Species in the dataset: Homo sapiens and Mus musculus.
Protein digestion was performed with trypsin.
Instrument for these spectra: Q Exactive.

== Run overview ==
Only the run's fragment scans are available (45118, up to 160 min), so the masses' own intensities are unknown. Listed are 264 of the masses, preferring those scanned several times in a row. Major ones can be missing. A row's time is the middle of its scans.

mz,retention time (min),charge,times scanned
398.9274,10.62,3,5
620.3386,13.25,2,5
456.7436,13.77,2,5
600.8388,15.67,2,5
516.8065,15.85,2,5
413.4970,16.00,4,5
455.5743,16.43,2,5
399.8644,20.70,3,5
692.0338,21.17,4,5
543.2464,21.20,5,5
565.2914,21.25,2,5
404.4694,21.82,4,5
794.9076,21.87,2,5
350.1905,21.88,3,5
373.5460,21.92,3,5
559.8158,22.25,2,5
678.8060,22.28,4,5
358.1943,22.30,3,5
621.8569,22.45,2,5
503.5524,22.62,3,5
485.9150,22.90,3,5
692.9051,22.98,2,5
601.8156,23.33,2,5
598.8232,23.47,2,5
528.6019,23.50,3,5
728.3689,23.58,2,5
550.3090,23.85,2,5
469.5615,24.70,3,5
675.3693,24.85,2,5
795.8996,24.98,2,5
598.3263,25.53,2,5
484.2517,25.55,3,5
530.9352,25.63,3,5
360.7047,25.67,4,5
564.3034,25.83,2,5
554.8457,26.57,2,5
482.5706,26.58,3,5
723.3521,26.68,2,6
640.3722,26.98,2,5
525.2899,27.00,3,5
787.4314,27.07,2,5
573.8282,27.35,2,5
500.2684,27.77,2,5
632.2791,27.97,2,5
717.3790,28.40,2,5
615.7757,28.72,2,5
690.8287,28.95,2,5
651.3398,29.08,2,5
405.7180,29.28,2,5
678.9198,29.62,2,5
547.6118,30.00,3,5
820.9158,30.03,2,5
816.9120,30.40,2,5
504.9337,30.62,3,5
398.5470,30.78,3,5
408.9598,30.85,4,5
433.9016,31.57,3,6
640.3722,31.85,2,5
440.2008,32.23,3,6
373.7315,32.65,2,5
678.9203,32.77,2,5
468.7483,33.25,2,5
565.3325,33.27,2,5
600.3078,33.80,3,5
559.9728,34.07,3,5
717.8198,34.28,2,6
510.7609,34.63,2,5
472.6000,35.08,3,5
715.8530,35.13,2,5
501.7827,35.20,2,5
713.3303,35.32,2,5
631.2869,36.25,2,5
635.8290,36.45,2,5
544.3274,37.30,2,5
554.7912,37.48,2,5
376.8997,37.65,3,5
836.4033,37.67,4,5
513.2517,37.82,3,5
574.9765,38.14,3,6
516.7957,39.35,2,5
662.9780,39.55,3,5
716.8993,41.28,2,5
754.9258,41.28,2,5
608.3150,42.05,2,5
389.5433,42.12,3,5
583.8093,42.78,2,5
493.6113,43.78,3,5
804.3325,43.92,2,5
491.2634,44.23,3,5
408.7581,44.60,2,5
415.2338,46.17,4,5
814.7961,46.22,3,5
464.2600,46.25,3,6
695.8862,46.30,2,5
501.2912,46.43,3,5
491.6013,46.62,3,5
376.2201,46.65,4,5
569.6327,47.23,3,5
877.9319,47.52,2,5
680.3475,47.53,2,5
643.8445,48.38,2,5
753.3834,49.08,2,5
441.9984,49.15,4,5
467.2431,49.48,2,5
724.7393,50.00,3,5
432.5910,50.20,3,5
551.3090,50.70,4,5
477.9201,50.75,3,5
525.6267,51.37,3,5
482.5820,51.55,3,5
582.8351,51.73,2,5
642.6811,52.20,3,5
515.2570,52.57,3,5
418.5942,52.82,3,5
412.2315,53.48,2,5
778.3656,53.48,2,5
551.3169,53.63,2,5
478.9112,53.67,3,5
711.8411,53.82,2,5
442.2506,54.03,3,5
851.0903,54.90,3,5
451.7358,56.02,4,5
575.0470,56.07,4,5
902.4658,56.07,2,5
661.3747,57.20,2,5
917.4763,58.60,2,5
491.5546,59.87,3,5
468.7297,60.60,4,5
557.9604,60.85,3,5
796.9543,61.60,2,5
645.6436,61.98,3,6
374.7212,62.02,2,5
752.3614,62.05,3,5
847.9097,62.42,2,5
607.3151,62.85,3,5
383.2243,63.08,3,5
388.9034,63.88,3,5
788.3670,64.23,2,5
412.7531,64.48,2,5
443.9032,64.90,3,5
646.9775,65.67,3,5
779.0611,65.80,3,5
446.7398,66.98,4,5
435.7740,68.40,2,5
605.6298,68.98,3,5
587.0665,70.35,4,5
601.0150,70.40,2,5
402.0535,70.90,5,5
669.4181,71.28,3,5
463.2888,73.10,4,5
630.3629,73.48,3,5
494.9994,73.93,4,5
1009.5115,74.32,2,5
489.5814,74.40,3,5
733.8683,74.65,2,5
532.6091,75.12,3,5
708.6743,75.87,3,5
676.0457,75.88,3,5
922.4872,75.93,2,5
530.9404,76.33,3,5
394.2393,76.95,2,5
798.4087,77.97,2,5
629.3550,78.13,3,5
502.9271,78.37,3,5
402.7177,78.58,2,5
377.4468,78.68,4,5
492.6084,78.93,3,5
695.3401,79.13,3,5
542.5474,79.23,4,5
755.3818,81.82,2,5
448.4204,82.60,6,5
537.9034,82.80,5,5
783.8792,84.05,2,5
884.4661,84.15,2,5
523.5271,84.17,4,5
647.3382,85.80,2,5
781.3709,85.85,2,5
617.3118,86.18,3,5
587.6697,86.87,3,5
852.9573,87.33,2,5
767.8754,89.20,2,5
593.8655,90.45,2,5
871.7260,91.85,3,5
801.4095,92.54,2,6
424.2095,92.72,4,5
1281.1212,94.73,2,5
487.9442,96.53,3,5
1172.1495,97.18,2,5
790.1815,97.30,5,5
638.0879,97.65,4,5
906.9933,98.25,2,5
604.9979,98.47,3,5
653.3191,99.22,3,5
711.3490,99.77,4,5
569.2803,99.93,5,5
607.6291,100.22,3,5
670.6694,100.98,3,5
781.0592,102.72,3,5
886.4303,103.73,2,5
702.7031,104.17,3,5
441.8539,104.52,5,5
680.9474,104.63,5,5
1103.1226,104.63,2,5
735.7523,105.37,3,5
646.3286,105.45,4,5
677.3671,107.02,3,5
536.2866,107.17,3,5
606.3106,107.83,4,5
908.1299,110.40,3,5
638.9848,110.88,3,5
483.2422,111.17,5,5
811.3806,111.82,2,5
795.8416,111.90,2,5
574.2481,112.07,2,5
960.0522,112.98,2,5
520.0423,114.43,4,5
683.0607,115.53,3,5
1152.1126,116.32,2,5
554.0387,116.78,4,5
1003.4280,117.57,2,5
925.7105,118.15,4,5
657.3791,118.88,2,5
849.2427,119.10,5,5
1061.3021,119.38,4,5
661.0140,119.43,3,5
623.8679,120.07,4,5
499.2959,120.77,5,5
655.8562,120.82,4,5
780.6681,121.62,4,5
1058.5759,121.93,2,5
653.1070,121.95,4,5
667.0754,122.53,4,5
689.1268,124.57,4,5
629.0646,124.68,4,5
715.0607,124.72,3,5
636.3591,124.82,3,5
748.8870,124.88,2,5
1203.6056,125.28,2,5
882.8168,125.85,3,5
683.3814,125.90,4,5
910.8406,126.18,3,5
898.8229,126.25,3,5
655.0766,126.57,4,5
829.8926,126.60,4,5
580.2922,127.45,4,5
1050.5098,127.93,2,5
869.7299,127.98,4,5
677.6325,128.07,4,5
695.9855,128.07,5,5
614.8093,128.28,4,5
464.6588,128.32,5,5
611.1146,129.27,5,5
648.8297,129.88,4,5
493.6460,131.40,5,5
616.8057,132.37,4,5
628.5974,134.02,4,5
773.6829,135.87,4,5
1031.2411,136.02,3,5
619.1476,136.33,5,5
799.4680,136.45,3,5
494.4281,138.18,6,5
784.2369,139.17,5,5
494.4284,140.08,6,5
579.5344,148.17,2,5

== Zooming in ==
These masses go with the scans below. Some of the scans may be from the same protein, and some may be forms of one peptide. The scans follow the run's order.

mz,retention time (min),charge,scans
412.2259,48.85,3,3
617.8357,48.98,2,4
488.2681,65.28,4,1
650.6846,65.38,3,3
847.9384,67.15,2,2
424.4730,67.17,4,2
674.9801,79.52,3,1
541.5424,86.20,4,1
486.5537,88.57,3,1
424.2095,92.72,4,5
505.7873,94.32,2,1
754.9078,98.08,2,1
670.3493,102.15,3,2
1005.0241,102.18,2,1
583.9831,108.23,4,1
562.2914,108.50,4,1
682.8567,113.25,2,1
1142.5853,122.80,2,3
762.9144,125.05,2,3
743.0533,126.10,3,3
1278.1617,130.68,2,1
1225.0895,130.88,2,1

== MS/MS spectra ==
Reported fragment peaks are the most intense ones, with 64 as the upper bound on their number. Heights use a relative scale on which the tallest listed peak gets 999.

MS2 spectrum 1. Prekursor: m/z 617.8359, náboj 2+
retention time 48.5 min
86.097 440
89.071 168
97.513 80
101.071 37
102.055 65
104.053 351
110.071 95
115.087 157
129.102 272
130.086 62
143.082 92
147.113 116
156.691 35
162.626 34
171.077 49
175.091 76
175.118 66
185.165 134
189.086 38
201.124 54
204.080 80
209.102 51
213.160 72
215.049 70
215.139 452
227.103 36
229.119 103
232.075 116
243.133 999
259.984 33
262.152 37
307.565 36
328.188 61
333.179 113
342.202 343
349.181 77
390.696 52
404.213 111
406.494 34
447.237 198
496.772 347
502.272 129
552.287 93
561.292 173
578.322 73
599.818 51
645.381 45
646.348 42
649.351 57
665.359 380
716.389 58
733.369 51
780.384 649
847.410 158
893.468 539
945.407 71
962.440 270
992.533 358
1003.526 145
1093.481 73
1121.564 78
Candidate: LEVLDSTKSSR
P(correct): 99%
Protein: Cytochrome b-c1 complex subunit Rieske, mitochondrial (UQCRFS1, P47985) (or a close relative)
Fragment matches:
- L/I immonium, 86.10
- E immonium, 102.06
- int ST-H2O, 171.08
- y1+, 175.12
- int VL-CO, 185.17
- int ST, 189.09
- int EV-CO, 201.12
- int VL, 213.16
- a2+, 215.14
- int EV, 229.12
- b2+, 243.13
- y2+, 262.15
- int VLD, 328.19
- y6++, 333.18
- b3+, 342.20
- y3+, 349.18
- y7++, 390.70
- y8++, 447.24
- y9++, 496.77
- y10-H2O++, 552.29
- y10++, 561.29
- y5+, 578.32
- y6+, 665.36
- y7+, 780.38
- y8+, 893.47
- y9+, 992.53
- y10+, 1121.56
Probably mixed in: AAMDNSEIAGEK (2+, m/z 618.28): b2+ 143.08, y1+ 147.11, y4+ 404.21, y7+ 733.37, y8+ 847.41, y9+ 962.44, y10+ 1093.48

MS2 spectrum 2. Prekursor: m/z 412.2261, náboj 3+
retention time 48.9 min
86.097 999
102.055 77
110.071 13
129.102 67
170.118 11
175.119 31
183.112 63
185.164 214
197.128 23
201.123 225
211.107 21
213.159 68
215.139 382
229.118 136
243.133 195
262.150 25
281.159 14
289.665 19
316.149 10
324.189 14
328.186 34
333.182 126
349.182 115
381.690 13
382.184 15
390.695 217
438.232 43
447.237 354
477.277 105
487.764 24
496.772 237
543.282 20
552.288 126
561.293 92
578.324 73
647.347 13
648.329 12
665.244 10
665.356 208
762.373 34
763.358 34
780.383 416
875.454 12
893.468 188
Same neutral mass as scan 1, in a different charge state and at about the same time. Shared peaks include scan 1's y6+, y6++, y7+, y7++, y8+, y8++, y9++ and y10++.
Candidate: LEVLDSTKSSR
P(correct): 99%
Protein: Cytochrome b-c1 complex subunit Rieske, mitochondrial (UQCRFS1, P47985) (or a close relative)
Fragment matches:
- L/I immonium, 86.10
- E immonium, 102.06
- y1+, 175.12
- int VL-CO, 185.16
- int EV-CO, 201.12
- int EV-H2O, 211.11
- int VL, 213.16
- a2+, 215.14
- int EV, 229.12
- b2+, 243.13
- y2+, 262.15
- y5++, 289.67
- int LDS, 316.15
- b3-H2O+, 324.19
- int VLD, 328.19
- y6++, 333.18
- y3+, 349.18
- y7-H2O++, 381.69
- y7-NH3++, 382.18
- y7++, 390.70
- y8-H2O++, 438.23
- y8++, 447.24
- y4+, 477.28
- y9-H2O++, 487.76
- y9++, 496.77
- y10-H2O++, 552.29
- y10++, 561.29
- y5+, 578.32
- y6-H2O+, 647.35
- y6-NH3+, 648.33
- y6+, 665.36
- y7-H2O+, 762.37
- y7-NH3+, 763.36
- y7+, 780.38
- y8-H2O+, 875.45
- y8+, 893.47

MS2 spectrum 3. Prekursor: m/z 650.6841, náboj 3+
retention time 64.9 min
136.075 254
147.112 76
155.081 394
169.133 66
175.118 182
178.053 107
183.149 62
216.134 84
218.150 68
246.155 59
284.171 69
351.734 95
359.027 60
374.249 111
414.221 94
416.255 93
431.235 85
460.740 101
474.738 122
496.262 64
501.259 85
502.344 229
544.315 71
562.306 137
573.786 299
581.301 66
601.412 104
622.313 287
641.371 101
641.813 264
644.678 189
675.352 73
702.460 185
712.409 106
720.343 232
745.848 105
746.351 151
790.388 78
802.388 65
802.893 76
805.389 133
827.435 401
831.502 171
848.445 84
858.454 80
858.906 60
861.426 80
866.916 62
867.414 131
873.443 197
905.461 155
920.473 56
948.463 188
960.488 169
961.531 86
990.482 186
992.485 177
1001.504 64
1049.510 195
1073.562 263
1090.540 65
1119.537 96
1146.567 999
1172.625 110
Candidate: VRQASVADYEETVKKAR
P(correct): 99%
Protein: Alpha-aminoadipic semialdehyde dehydrogenase (ALDH7A1, P49419)
Fragment matches:
- Y immonium, 136.08
- y1+, 175.12
- y2+, 246.16
- y6++, 351.73
- y3+, 374.25
- b8++, 414.22
- y7++, 416.26
- y4+, 502.34
- y9++, 562.31
- y5+, 601.41
- b6+, 641.37
- parent-H2O+++, 644.68
- y6+, 702.46
- b7+, 712.41
- b8+, 827.44
- y7+, 831.50
- b10+, 1119.54

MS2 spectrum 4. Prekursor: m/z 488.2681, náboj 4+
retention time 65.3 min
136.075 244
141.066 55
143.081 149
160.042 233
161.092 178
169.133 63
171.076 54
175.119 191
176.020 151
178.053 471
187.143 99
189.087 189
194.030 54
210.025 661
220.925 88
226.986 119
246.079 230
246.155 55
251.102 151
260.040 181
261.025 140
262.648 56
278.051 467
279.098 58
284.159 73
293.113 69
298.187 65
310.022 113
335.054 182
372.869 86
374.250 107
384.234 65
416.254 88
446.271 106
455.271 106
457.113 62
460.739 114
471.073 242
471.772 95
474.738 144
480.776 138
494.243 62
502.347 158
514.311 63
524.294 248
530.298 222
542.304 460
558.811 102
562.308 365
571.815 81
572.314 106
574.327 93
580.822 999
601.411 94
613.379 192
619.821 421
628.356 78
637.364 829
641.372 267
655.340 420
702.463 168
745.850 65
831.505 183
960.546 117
The same neutral mass as scan 3, at another charge and at about the same time. Recurring here: that scan's y2+, y3+, y4+, y5+, y6+, y7+, y7++ and y9++.
Candidate: VRQASVADYEETVKKAR
P(correct): 99%
Protein: Alpha-aminoadipic semialdehyde dehydrogenase (ALDH7A1, P49419)
Fragment matches:
- Y immonium, 136.08
- y1+, 175.12
- y2+, 246.16
- b5-H2O++, 262.65
- y3+, 374.25
- b3+, 384.23
- y7++, 416.25
- b4+, 455.27
- y8-H2O++, 471.77
- y8++, 480.78
- y4+, 502.35
- a5+, 514.31
- b5-H2O+, 524.29
- b5+, 542.30
- y9++, 562.31
- y5+, 601.41
- a6+, 613.38
- y10++, 619.82
- b6+, 641.37
- y11++, 655.34
- y6+, 702.46
- y7+, 831.51
- y8+, 960.55

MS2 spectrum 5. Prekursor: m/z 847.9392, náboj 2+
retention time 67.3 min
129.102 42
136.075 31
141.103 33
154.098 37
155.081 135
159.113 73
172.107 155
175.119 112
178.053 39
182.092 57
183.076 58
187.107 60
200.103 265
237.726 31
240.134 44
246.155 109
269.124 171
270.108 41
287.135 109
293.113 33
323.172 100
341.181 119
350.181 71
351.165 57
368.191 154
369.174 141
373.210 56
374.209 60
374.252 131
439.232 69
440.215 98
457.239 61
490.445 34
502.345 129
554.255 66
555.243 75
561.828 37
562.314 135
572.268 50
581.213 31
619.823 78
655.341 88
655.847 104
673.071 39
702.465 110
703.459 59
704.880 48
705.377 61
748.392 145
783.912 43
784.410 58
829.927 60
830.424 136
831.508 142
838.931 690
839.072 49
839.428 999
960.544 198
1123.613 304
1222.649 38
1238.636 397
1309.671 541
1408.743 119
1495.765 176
Compared with scan 3, the neutral mass is about 255.17 Da lighter. Shared peaks include scan 3's y1+, y2+, y3+, y4+, y6+, y7+ and y9++. Moved by the same mass: scan 3's b7+ to 457.24 (b5+ here), b8+ to 572.27 (b6+ here).
Candidate: QASVADYEETVKKAR
P(correct): 99%
Protein: Alpha-aminoadipic semialdehyde dehydrogenase (ALDH7A1, P49419)
Fragment matches:
- Y immonium, 136.08
- int SV-CO, 159.11
- a2+, 172.11
- y1+, 175.12
- b2-H2O+, 182.09
- b2-NH3+, 183.08
- int SV, 187.11
- b2+, 200.10
- y2+, 246.16
- b3-H2O+, 269.12
- b3-NH3+, 270.11
- b3+, 287.14
- int YE, 293.11
- b4-H2O+, 368.19
- b4-NH3+, 369.17
- y3+, 374.25
- b5-H2O+, 439.23
- b5-NH3+, 440.22
- b5+, 457.24
- y4+, 502.35
- b6-H2O+, 554.26
- b6-NH3+, 555.24
- y9++, 562.31
- b6+, 572.27
- y10++, 619.82
- y11++, 655.34
- y11++ isotope, 655.85
- y6+, 702.47
- y12++, 704.88
- y12++ isotope, 705.38
- y13++, 748.39
- y14++, 783.91
- y14++ isotope, 784.41
- y7+, 831.51
- parent-H2O++, 838.93
- parent-NH3++, 839.43
- y8+, 960.54
- y9+, 1123.61
- y10+, 1238.64
- y11+, 1309.67
- y12+, 1408.74
- y13+, 1495.77

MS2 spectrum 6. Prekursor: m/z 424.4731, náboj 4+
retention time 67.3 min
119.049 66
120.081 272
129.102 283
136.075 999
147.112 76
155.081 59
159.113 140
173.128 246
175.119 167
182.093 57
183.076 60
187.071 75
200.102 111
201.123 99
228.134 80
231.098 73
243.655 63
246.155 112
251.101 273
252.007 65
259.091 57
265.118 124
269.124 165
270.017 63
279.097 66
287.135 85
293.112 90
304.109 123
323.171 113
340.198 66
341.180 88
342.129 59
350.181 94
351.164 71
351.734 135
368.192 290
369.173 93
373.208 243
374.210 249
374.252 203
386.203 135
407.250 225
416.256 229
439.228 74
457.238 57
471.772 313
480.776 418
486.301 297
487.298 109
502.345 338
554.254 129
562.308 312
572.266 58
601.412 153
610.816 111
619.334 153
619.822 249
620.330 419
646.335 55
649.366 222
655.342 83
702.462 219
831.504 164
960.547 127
Same neutral mass as scan 5, at another charge and at about the same time. The peaks in common include scan 5's y3+, y4+, y6+, y7+, y8+, y9++, y10++ and y11++.
Candidate: QASVADYEETVKKAR
P(correct): 99%
Protein: Alpha-aminoadipic semialdehyde dehydrogenase (ALDH7A1, P49419)
Fragment matches:
- Y immonium, 136.08
- int TV-CO, 173.13
- y1+, 175.12
- b2-H2O+, 182.09
- b2-NH3+, 183.08
- int AD, 187.07
- b2+, 200.10
- int TV, 201.12
- int ET, 231.10
- y2+, 246.16
- int DY-CO, 251.10
- int EE, 259.09
- int YE-CO, 265.12
- b3-H2O+, 269.12
- int DY, 279.10
- b3+, 287.14
- int YE, 293.11
- y6++, 351.73
- b4-H2O+, 368.19
- b4-NH3+, 369.17
- y3+, 374.25
- b4+, 386.20
- y7-H2O++, 407.25
- y7++, 416.26
- b5-H2O+, 439.23
- b5+, 457.24
- y8-H2O++, 471.77
- y8++, 480.78
- y4+, 502.35
- b6-H2O+, 554.25
- y9++, 562.31
- b6+, 572.27
- y5+, 601.41
- y10-H2O++, 610.82
- y10++, 619.82
- y11-H2O++, 646.34
- y11++, 655.34
- y6+, 702.46
- y7+, 831.50
- y8+, 960.55

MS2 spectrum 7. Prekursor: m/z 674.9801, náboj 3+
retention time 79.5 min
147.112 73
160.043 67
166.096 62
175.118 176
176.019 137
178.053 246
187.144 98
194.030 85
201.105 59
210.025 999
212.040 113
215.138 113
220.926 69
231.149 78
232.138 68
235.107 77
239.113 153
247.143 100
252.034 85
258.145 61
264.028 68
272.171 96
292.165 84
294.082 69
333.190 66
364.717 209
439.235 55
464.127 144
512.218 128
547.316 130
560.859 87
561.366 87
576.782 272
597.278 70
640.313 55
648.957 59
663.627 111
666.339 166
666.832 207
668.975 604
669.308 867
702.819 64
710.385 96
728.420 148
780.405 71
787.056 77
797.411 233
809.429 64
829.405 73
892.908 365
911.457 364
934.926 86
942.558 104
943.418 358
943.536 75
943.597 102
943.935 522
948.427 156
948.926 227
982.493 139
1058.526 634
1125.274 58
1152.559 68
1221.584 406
Candidate: HTGGGRESGSDAWKQYMR
P(correct): 90%
Protein: Alpha-aminoadipic semialdehyde dehydrogenase (ALDH7A1, P49419)
Fragment matches:
- y1+, 175.12
- b2+, 239.11
- b11-H2O++, 512.22
- y4+, 597.28
- parent-H2O+++, 668.98
- parent-NH3+++, 669.31
- y16++, 892.91
- y6+, 911.46
- y17-NH3++, 934.93
- y17++, 943.42
- y7+, 982.49

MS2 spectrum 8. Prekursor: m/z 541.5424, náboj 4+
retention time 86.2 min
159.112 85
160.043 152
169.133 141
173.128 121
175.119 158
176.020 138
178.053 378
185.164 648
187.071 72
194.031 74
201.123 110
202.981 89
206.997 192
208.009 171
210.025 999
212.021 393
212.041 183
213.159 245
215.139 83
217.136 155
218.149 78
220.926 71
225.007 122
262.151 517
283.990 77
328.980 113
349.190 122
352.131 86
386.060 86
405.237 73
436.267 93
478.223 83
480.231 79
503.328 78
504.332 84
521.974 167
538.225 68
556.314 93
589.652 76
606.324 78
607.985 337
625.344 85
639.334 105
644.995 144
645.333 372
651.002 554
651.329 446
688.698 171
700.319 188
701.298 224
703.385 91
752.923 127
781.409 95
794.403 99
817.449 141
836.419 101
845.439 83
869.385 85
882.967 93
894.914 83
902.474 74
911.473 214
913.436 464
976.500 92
Candidate: VLEGMEVVRKVESTKTDSR
P(correct): 99%
Protein: Peptidyl-prolyl cis-trans isomerase B (PPIB, P23284)
Fragment matches:
- y1+, 175.12
- a2+, 185.16
- b2+, 213.16
- y2+, 262.15
- y4+, 478.22
- y5+, 606.32
- y16+++, 607.99
- y11-NH3++, 645.33
- y17+++, 651.00
- y18+++, 688.70
- y12++, 703.39
- y13++, 752.92
- y7+, 794.40
- y14++, 817.45
- y15++, 882.97
- y16-H2O++, 902.47
- y16++, 911.47

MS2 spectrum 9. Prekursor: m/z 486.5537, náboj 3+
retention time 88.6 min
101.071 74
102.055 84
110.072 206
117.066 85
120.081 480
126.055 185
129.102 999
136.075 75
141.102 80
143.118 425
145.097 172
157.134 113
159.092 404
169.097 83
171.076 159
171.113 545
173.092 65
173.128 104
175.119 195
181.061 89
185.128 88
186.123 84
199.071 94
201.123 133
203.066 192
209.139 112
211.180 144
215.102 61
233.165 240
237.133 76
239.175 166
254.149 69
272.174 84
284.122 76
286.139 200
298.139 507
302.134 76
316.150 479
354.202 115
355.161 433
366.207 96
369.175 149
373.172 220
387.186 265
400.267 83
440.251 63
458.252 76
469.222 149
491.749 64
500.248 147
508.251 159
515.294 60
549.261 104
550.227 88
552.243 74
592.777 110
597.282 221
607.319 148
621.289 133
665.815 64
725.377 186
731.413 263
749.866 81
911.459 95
Relative to scan 7, this peptide measures about 565.28 Da lighter. Recurring here: that scan's y1+, y4+ and y6+.
Candidate: ESGSDAWKQYMR
P(correct): 99%
Protein: Alpha-aminoadipic semialdehyde dehydrogenase (ALDH7A1, P49419)
Fragment matches:
- Q immonium, 101.07
- a1+, 102.06
- Y immonium, 136.08
- W immonium, 159.09
- y1+, 175.12
- b2-H2O+, 199.07
- y3+, 469.22
- y7++, 491.75
- y8++, 549.26
- y9++, 592.78
- y4+, 597.28
- y10++, 621.29
- y5+, 725.38
- y6+, 911.46

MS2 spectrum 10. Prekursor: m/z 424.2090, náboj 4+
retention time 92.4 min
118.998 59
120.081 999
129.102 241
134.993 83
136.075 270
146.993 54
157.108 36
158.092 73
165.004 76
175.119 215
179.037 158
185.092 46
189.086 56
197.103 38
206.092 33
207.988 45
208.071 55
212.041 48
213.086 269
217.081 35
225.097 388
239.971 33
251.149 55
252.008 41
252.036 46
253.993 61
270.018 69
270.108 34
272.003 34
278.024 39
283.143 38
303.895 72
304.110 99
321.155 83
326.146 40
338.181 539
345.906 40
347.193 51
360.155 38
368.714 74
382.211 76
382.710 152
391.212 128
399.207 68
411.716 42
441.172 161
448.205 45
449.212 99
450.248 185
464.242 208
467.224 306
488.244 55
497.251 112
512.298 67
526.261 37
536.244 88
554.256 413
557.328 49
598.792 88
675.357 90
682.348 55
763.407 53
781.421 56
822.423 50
Candidate: SHTDIKVPDFSEYR
P(correct): 99%
Protein: Cytochrome b-c1 complex subunit Rieske, mitochondrial (UQCRFS1, P47985) (or a close relative)
Fragment matches:
- F immonium, 120.08
- Y immonium, 136.08
- y1-H2O+, 157.11
- y1-NH3+, 158.09
- y1+, 175.12
- int PD-CO, 185.09
- int TD-CO, 189.09
- a2+, 197.10
- int PD, 213.09
- int TD, 217.08
- b2+, 225.10
- y2-NH3+, 321.16
- b3+, 326.15
- y2+, 338.18
- int PDF, 360.16
- b7-H2O++, 382.21
- b7++, 391.21
- b4+, 441.17
- y7-H2O++, 448.21
- y3-H2O+, 449.21
- y3+, 467.22
- b9-H2O++, 488.24
- b9++, 497.25
- a5+, 526.26
- b5-H2O+, 536.24
- b5+, 554.26
- b6+, 682.35
- b7-H2O+, 763.41
- b7+, 781.42

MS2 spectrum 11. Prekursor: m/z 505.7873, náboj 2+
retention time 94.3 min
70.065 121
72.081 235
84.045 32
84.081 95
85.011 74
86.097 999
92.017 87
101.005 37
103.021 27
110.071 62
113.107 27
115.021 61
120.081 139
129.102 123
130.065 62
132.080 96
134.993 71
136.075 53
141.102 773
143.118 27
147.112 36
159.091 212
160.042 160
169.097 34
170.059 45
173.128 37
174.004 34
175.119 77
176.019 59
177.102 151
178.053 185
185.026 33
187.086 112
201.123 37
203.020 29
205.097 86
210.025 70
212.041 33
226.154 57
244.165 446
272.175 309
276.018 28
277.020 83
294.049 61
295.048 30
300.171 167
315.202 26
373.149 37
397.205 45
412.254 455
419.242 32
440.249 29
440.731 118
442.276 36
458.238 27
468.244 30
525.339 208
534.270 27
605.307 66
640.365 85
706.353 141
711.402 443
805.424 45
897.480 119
Candidate: IWADIPAPK
P(correct): 99%
Protein: Alpha-aminoadipic semialdehyde dehydrogenase (ALDH7A1, P49419)
Fragment matches:
- P immonium, 70.07
- K-NH3 immonium, 84.08
- L/I immonium, 86.10
- y1-H2O+, 129.10
- int PA-CO, 141.10
- y1+, 147.11
- W immonium, 159.09
- int PA, 169.10
- y2-H2O+, 226.15
- y2+, 244.17
- a2+, 272.18
- b2+, 300.17
- y3+, 315.20
- int WAD, 373.15
- int ADIP, 397.21
- y4+, 412.25
- y8-NH3++, 440.73
- y5+, 525.34
- y6+, 640.37
- y7+, 711.40
- y8+, 897.48

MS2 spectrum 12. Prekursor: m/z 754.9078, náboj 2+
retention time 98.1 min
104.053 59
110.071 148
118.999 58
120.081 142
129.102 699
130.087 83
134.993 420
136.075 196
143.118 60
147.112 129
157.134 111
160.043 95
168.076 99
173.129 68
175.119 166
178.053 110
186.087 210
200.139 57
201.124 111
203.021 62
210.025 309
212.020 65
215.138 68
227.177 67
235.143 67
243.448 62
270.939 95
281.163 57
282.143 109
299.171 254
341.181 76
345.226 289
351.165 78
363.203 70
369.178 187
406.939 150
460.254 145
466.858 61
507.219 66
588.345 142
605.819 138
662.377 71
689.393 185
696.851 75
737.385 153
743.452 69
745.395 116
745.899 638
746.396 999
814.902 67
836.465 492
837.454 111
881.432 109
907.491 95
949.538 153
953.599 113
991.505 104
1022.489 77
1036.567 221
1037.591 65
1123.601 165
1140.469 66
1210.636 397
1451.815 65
Candidate: QGLSSSIFTKDLGR
P(correct): 99%
Protein: Alpha-aminoadipic semialdehyde dehydrogenase (ALDH7A1, P49419)
Fragment matches:
- F immonium, 120.08
- b2-H2O+, 168.08
- int LS-CO, 173.13
- y1+, 175.12
- b2+, 186.09
- int LS, 201.12
- b3-H2O+, 281.16
- b3-NH3+, 282.14
- b3+, 299.17
- y3+, 345.23
- b4-NH3+, 369.18
- y4+, 460.25
- y5+, 588.35
- y11++, 605.82
- y12++, 662.38
- y6+, 689.39
- parent-H2O++, 745.90
- parent-NH3++, 746.40
- y7+, 836.47
- y8+, 949.54
- y9+, 1036.57
- y10+, 1123.60
- y11+, 1210.64

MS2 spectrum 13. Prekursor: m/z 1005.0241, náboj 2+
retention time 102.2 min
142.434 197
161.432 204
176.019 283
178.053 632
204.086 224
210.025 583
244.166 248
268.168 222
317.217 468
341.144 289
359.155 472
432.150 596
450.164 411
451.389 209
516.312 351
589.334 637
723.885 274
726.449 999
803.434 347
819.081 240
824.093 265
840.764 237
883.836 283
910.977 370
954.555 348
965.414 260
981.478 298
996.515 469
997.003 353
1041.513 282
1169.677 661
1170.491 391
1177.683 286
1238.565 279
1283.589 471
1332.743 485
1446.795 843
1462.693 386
Candidate: STC(cam)TINYSKDLPLAQGIK
P(correct): 99%
Protein: Alpha-aminoadipic semialdehyde dehydrogenase (ALDH7A1, P49419)
Fragment matches:
- y3+, 317.22
- b4-H2O+, 432.15
- b4+, 450.16
- y5+, 516.31
- y7+, 726.45
- y16++, 910.98
- y9+, 954.56
- parent-NH3++, 996.52
- y11+, 1169.68
- b10+, 1170.49
- b11+, 1283.59
- y12+, 1332.74
- y13+, 1446.80

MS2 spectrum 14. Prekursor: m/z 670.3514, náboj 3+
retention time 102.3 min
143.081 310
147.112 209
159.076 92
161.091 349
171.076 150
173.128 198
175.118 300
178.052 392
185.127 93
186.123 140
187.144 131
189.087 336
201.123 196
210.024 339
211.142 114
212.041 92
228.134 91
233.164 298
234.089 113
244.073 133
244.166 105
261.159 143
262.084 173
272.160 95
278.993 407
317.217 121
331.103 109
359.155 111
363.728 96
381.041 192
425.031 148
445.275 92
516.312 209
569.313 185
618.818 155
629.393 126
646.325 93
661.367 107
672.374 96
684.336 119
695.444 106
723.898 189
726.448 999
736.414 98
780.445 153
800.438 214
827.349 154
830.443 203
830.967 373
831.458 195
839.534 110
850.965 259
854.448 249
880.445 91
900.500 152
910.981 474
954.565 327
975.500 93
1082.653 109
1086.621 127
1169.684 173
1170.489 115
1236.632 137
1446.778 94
The same neutral mass as scan 13, in a different charge state and at about the same time. Shared peaks include scan 13's y3+, y5+, y7+, y9+, y11+, y13+ and y16++.
Candidate: STC(cam)TINYSKDLPLAQGIK
P(correct): 99%
Protein: Alpha-aminoadipic semialdehyde dehydrogenase (ALDH7A1, P49419)
Fragment matches:
- y1+, 147.11
- a2+, 161.09
- b2-H2O+, 171.08
- int LA, 185.13
- b2+, 189.09
- int LP, 211.14
- int IN, 228.13
- int TC(cam)-CO, 234.09
- int TC(cam)-H2O, 244.07
- int TC(cam), 262.08
- y3+, 317.22
- b3-H2O+, 331.10
- y7++, 363.73
- y4+, 445.28
- y5+, 516.31
- y6+, 629.39
- y13++, 723.90
- y7+, 726.45
- y14++, 780.45
- y15++, 830.97
- y8+, 839.53
- y16++, 910.98
- y9+, 954.57
- y10+, 1082.65
- y11+, 1169.68
- y13+, 1446.78
Probably mixed in: FLGTEPEPDAVGLDSGHIR (3+, m/z 670.67): y1+ 175.12, b2+ 261.16, y5+ 569.31, y6+ 684.34, y8+ 854.45, y12+ 1236.63

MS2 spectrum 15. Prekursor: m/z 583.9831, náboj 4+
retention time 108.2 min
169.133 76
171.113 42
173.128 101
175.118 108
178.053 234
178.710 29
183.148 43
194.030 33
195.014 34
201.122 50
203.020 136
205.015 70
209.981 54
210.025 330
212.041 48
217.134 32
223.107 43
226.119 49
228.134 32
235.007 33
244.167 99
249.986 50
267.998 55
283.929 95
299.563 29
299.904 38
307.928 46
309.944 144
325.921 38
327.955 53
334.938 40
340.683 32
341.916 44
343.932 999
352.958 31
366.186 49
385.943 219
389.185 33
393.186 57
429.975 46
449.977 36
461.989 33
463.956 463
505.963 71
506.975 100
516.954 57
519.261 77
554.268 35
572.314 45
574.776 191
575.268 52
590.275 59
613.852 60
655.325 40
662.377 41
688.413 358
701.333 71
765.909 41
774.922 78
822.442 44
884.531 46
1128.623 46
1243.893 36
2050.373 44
Candidate: not identified

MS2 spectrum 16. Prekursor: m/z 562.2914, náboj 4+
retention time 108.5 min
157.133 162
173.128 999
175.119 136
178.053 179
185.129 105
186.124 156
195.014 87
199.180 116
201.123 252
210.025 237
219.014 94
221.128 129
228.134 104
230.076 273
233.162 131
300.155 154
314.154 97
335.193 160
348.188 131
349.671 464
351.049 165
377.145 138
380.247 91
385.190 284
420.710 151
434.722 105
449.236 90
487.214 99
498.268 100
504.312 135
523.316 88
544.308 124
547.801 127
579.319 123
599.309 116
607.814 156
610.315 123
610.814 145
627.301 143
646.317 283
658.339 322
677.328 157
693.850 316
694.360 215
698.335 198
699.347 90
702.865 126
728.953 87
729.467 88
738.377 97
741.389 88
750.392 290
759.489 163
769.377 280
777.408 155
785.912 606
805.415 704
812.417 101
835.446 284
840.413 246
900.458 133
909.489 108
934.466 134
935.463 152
Candidate: TVDNFVALATGEKGFGYKNSK
P(correct): 90%
Protein: Peptidyl-prolyl cis-trans isomerase B (PPIB, P23284)
Fragment matches:
- a2+, 173.13
- b2+, 201.12
- y3+, 348.19
- int DNF, 377.15
- y11-NH3++, 599.31
- y11++, 607.81
- y12++, 658.34
- y13++, 693.85
- y14-H2O++, 741.39
- y14++, 750.39
- y15-NH3++, 777.41
- y15++, 785.91
- y16++, 835.45
- y8+, 900.46
Probably mixed in: RHEGFAAALGDGKEPEGIFSR (4+, m/z 561.78): y1+ 175.12, b5+ 627.30, b6+ 698.34, b7+ 769.38, y7+ 805.42, b8+ 840.41, y8+ 934.47

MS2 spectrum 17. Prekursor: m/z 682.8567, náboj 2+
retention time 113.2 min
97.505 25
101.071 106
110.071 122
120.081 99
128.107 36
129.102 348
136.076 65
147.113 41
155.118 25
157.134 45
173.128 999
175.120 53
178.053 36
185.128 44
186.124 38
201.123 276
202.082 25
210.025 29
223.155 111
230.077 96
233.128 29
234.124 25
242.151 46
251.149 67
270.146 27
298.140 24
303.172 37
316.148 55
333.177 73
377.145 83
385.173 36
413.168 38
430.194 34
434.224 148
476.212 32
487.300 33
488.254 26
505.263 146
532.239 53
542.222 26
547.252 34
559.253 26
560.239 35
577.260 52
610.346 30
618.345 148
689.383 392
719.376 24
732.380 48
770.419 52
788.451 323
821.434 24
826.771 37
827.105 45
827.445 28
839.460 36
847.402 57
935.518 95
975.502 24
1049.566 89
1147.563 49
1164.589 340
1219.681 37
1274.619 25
Candidate: TVDNFVALATGEK
P(correct): 99%
Protein: Peptidyl-prolyl cis-trans isomerase B (PPIB, P23284)
Fragment matches:
- F immonium, 120.08
- y1-H2O+, 129.10
- y1+, 147.11
- int AL-CO, 157.13
- a2+, 173.13
- int AL, 185.13
- b2+, 201.12
- int DN-CO, 202.08
- int DN, 230.08
- b3-H2O+, 298.14
- b3+, 316.15
- y3+, 333.18
- int DNF, 377.15
- b4-NH3+, 413.17
- b4+, 430.19
- y4+, 434.22
- int VDNF, 476.21
- y5+, 505.26
- b5-H2O+, 559.25
- b5-NH3+, 560.24
- b5+, 577.26
- y6+, 618.35
- y7+, 689.38
- y8+, 788.45
- y9+, 935.52
- y10+, 1049.57
- y11-NH3+, 1147.56
- y11+, 1164.59

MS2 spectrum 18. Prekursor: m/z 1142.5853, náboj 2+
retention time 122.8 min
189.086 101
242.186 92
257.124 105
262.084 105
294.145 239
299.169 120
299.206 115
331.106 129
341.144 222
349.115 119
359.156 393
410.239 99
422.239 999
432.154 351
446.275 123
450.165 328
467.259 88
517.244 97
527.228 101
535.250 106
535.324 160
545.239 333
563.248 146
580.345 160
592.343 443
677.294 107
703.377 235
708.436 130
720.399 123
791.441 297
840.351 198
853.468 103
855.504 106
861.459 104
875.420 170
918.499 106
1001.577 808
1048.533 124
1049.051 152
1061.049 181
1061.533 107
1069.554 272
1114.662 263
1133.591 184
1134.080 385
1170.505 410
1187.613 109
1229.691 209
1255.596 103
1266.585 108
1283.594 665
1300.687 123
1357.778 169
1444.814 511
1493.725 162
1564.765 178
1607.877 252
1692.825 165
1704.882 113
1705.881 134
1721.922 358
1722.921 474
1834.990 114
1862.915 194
Compared with scan 13, the neutral mass is about 275.12 Da heavier. Shared peaks include scan 13's b4+, b10+ and b11+. Shifted by that mass: scan 13's y3+ to 592.34 (y5+ here), y5+ to 791.44 (y7+ here), y7+ to 1001.58 (y9+ here), y9+ to 1229.69 (y11+ here), y11+ to 1444.81 (y13+ here).
Candidate: STC(cam)TINYSKDLPLAQGIKFQ
P(correct): 99%
Protein: Alpha-aminoadipic semialdehyde dehydrogenase (ALDH7A1, P49419)
Fragment matches:
- b2+, 189.09
- int IK, 242.19
- int AQG, 257.12
- int TC(cam), 262.08
- y2+, 294.15
- int QGI, 299.17
- int GIK, 299.21
- b3-H2O+, 331.11
- b3+, 349.12
- int PLAQ, 410.24
- y3+, 422.24
- b4-H2O+, 432.15
- int GIKF, 446.28
- b4+, 450.17
- int PLAQG, 467.26
- a5+, 535.25
- y4+, 535.32
- b5-H2O+, 545.24
- b5+, 563.25
- int PLAQGI, 580.35
- y5+, 592.34
- b6+, 677.29
- y6-NH3+, 703.38
- y6+, 720.40
- y7+, 791.44
- b7+, 840.35
- y15++, 861.46
- b16++, 875.42
- y9+, 1001.58
- y18++, 1048.53
- b19-NH3++, 1061.05
- b19++, 1069.55
- y10+, 1114.66
- parent-H2O++, 1133.59
- parent-NH3++, 1134.08
- b10+, 1170.51
- y11+, 1229.69
- a11+, 1255.60
- b11+, 1283.59
- y12+, 1357.78
- y13+, 1444.81
- b13+, 1493.73
- b14+, 1564.77
- y14+, 1607.88
- b15+, 1692.83
- y15-NH3+, 1704.88
- y15-NH3+ isotope, 1705.88
- y15+, 1721.92
- y15+ isotope, 1722.92
- y16+, 1834.99
- b17+, 1862.92

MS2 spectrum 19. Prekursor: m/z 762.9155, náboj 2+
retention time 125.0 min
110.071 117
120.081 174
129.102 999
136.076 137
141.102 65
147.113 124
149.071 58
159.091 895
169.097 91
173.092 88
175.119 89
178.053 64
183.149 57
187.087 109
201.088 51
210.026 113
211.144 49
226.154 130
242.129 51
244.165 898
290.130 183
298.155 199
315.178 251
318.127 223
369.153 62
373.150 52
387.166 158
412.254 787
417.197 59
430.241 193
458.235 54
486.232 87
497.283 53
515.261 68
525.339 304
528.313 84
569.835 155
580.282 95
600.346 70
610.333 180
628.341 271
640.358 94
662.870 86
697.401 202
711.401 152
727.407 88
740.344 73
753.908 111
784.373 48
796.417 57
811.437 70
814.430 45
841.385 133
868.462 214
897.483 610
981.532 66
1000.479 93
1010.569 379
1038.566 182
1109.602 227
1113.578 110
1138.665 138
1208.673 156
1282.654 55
Against scan 11, this peptide measures about 514.26 Da heavier. Shared peaks include scan 11's y1+, y2+, y4+, y5+, y6+, y7+ and y8+. Moved by the same mass: scan 11's b2+ to 814.43 (b6+ here).
Candidate: EAWKIWADIPAPK
P(correct): 99%
Protein: Alpha-aminoadipic semialdehyde dehydrogenase (ALDH7A1, P49419)
Fragment matches:
- y1-H2O+, 129.10
- int PA-CO, 141.10
- y1+, 147.11
- W immonium, 159.09
- int PA, 169.10
- a2+, 173.09
- int IP-CO, 183.15
- b2+, 201.09
- int IP, 211.14
- y2-H2O+, 226.15
- y2+, 244.17
- b3-H2O+, 369.15
- int WAD, 373.15
- b3+, 387.17
- y4+, 412.25
- int IWAD, 486.23
- y9-NH3++, 497.28
- b4+, 515.26
- y5+, 525.34
- y10++, 569.84
- b5-H2O+, 610.33
- b5+, 628.34
- y6+, 640.36
- y11++, 662.87
- y7+, 711.40
- parent-H2O++, 753.91
- b6-H2O+, 796.42
- b6+, 814.43
- y8+, 897.48
- b8+, 1000.48
- y9+, 1010.57
- b9+, 1113.58
- y10+, 1138.67
Probably mixed in: WMVAGLGNPGLPGTR (2+, m/z 763.40): y1+ 175.12, b2+ 318.13, b3+ 417.20, y4+ 430.24, y6+ 600.35, y7+ 697.40, y8+ 811.44, y9+ 868.46, y11+ 1038.57, y12+ 1109.60, y13+ 1208.67

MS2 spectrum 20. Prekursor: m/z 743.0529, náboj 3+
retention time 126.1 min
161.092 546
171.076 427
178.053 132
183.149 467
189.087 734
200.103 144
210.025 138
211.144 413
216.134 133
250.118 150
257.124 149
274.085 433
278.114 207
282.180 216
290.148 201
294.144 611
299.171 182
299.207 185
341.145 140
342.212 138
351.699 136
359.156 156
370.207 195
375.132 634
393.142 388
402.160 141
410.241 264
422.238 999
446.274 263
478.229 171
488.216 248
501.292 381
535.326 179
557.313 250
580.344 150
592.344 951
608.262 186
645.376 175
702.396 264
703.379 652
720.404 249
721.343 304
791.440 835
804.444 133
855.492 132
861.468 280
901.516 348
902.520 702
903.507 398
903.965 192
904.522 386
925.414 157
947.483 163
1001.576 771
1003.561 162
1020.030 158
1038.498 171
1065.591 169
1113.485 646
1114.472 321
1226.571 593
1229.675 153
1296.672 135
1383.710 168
Against scan 18, the neutral mass is about 57.02 Da lighter. The peaks in common include that scan's y3+, y4+, y5+, y6+, y7+, y9+, y11+ and y15++. Shifted by that mass, divided by the ion's charge: that scan's b4+ to 393.14, b10+ to 1113.49, b11+ to 1226.57, y18++ to 1020.03.
Candidate: STCTINYSKDLPLAQGIKFQ
P(correct): 99%
Protein: Alpha-aminoadipic semialdehyde dehydrogenase (ALDH7A1, P49419)
Fragment matches:
- a2+, 161.09
- b2-H2O+, 171.08
- int LP-CO, 183.15
- b2+, 189.09
- int AQ, 200.10
- int LP, 211.14
- int SK, 216.13
- int NY-CO, 250.12
- int AQG, 257.12
- b3-H2O+, 274.09
- int NY, 278.11
- int PLA, 282.18
- y2+, 294.14
- int QGI, 299.17
- int GIK, 299.21
- int LAQG, 370.21
- b4-H2O+, 375.13
- b4+, 393.14
- int PLAQ, 410.24
- y3+, 422.24
- int GIKF, 446.27
- int INYS, 478.23
- b5-H2O+, 488.22
- y9++, 501.29
- y4+, 535.33
- int PLAQGI, 580.34
- y5+, 592.34
- y6-NH3+, 703.38
- y6+, 720.40
- y7+, 791.44
- y14++, 804.44
- y15++, 861.47
- y8+, 904.52
- y9+, 1001.58
- y18++, 1020.03
- b10+, 1113.49
- b11+, 1226.57
- y11+, 1229.68

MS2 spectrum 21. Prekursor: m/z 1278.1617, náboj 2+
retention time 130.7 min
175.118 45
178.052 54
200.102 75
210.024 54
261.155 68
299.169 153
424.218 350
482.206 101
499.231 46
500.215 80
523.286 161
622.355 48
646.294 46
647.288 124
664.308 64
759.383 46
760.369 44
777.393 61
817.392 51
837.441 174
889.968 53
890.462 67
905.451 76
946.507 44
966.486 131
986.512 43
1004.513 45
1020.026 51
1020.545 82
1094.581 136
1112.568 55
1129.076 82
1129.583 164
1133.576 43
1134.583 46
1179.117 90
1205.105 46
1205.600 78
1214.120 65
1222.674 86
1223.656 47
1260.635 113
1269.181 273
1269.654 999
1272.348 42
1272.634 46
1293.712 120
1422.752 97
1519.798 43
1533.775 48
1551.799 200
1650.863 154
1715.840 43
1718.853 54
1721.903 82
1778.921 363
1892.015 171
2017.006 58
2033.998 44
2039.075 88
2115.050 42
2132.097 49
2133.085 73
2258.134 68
Candidate: QAVSMFLGAVEEAKKEGGTVVYGGK
P(correct): 99%
Protein: Alpha-aminoadipic semialdehyde dehydrogenase (ALDH7A1, P49419)
Fragment matches:
- b2+, 200.10
- y3+, 261.16
- b3+, 299.17
- y4+, 424.22
- b5-H2O+, 499.23
- b5-NH3+, 500.22
- y5+, 523.29
- y6+, 622.36
- b6-H2O+, 646.29
- b6-NH3+, 647.29
- b6+, 664.31
- b7-H2O+, 759.38
- b7-NH3+, 760.37
- b7+, 777.39
- b8-NH3+, 817.39
- y9+, 837.44
- y18++, 889.97
- b9+, 905.45
- y19++, 946.51
- y10+, 966.49
- b10-H2O+, 986.51
- b10+, 1004.51
- y11+, 1094.58
- y22++, 1129.08
- y22++ isotope, 1129.58
- b24++, 1205.11
- b24++ isotope, 1205.60
- y24++, 1214.12
- y12+, 1222.67
- parent-NH3++, 1269.65
- y13+, 1293.71
- y14+, 1422.75
- y15-H2O+, 1533.78
- y15+, 1551.80
- y16+, 1650.86
- y17+, 1721.90
- y18+, 1778.92
- y19+, 1892.02
- y20+, 2039.08
- b21+, 2132.10
- b21+ isotope, 2133.09

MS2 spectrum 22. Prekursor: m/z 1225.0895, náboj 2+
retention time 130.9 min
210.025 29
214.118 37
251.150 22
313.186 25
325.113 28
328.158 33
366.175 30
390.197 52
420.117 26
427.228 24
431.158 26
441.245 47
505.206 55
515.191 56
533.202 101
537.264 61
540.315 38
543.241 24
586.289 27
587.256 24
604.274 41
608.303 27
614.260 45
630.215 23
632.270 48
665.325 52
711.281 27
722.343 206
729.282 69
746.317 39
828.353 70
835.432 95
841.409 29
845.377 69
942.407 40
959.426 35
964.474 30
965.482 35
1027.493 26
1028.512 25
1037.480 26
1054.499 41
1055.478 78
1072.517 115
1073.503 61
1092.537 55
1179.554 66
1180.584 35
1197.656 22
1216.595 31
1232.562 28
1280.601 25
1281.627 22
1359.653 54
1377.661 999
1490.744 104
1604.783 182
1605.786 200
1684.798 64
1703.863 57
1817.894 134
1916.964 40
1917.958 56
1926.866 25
Candidate: SDC(cam)GIVNVNIPTSGAEIGGAFGGEK
P(correct): 99%
Protein: Alpha-aminoadipic semialdehyde dehydrogenase (ALDH7A1, P49419)
Fragment matches:
- int VN, 214.12
- int VNV, 313.19
- int NVN, 328.16
- y4+, 390.20
- b4+, 420.12
- int VNVN, 427.23
- int NVNI, 441.25
- a5+, 505.21
- b5-H2O+, 515.19
- b5+, 533.20
- y5+, 537.26
- int PTSGAE, 543.24
- a6+, 604.27
- y6+, 608.30
- b6-H2O+, 614.26
- b6+, 632.27
- y7+, 665.33
- y8+, 722.34
- b7-NH3+, 729.28
- b7+, 746.32
- b8-NH3+, 828.35
- y9+, 835.43
- b8+, 845.38
- b9-NH3+, 942.41
- b9+, 959.43
- y10+, 964.47
- y10+ isotope, 965.48
- b10-H2O+, 1054.50
- b10-NH3+, 1055.48
- b10+, 1072.52
- y12+, 1092.54
- y13+, 1179.55
- y14+, 1280.60
- y15-H2O+, 1359.65
- y15+, 1377.66
- y16+, 1490.74
- y17+, 1604.78
- y17+ isotope, 1605.79
- y18+, 1703.86
- y19+, 1817.89
- y20+, 1916.96
- y20+ isotope, 1917.96

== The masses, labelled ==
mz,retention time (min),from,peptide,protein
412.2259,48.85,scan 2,LEVLDSTKSSR,UQCRFS1 (or a close relative)
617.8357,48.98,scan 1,LEVLDSTKSSR,UQCRFS1 (or a close relative)
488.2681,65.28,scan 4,VRQASVADYEETVKKAR,ALDH7A1
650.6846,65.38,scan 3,VRQASVADYEETVKKAR,ALDH7A1
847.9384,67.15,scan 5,QASVADYEETVKKAR,ALDH7A1
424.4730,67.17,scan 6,QASVADYEETVKKAR,ALDH7A1
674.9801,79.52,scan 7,HTGGGRESGSDAWKQYMR,ALDH7A1
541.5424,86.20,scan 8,VLEGMEVVRKVESTKTDSR,PPIB
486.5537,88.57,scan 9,ESGSDAWKQYMR,ALDH7A1
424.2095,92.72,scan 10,SHTDIKVPDFSEYR,UQCRFS1 (or a close relative)
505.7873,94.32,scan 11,IWADIPAPK,ALDH7A1
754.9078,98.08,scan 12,QGLSSSIFTKDLGR,ALDH7A1
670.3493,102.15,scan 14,STC(cam)TINYSKDLPLAQGIK,ALDH7A1
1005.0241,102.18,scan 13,STC(cam)TINYSKDLPLAQGIK,ALDH7A1
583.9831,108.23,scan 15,unknown,-
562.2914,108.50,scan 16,TVDNFVALATGEKGFGYKNSK,PPIB
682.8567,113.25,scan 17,TVDNFVALATGEK,PPIB
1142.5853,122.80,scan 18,STC(cam)TINYSKDLPLAQGIKFQ,ALDH7A1
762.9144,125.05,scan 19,EAWKIWADIPAPK,ALDH7A1
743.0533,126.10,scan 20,STCTINYSKDLPLAQGIKFQ,ALDH7A1
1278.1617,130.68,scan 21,QAVSMFLGAVEEAKKEGGTVVYGGK,ALDH7A1
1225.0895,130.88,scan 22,SDC(cam)GIVNVNIPTSGAEIGGAFGGEK,ALDH7A1

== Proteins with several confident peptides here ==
- Scans 1, 2 and 10: 2 peptides of Cytochrome b-c1 complex subunit Rieske, mitochondrial (UQCRFS1, P47985). These scans cover residues 79-92 and 94-104 of its 274 residues. Each could also come from a close relative.
- Scans 3, 4, 5, 6, 7, 9, 11, 12, 13, 14, 18, 19, 20, 21 and 22: 11 peptides of Alpha-aminoadipic semialdehyde dehydrogenase (ALDH7A1, P49419). These scans cover residues 80-109, 376-400, 453-466, 476-518 and 520-539 of its 539 residues.
- Scans 8, 16 and 17: 3 peptides of Peptidyl-prolyl cis-trans isomerase B (PPIB, P23284). These scans cover residues 72-92 and 172-190 of its 216 residues.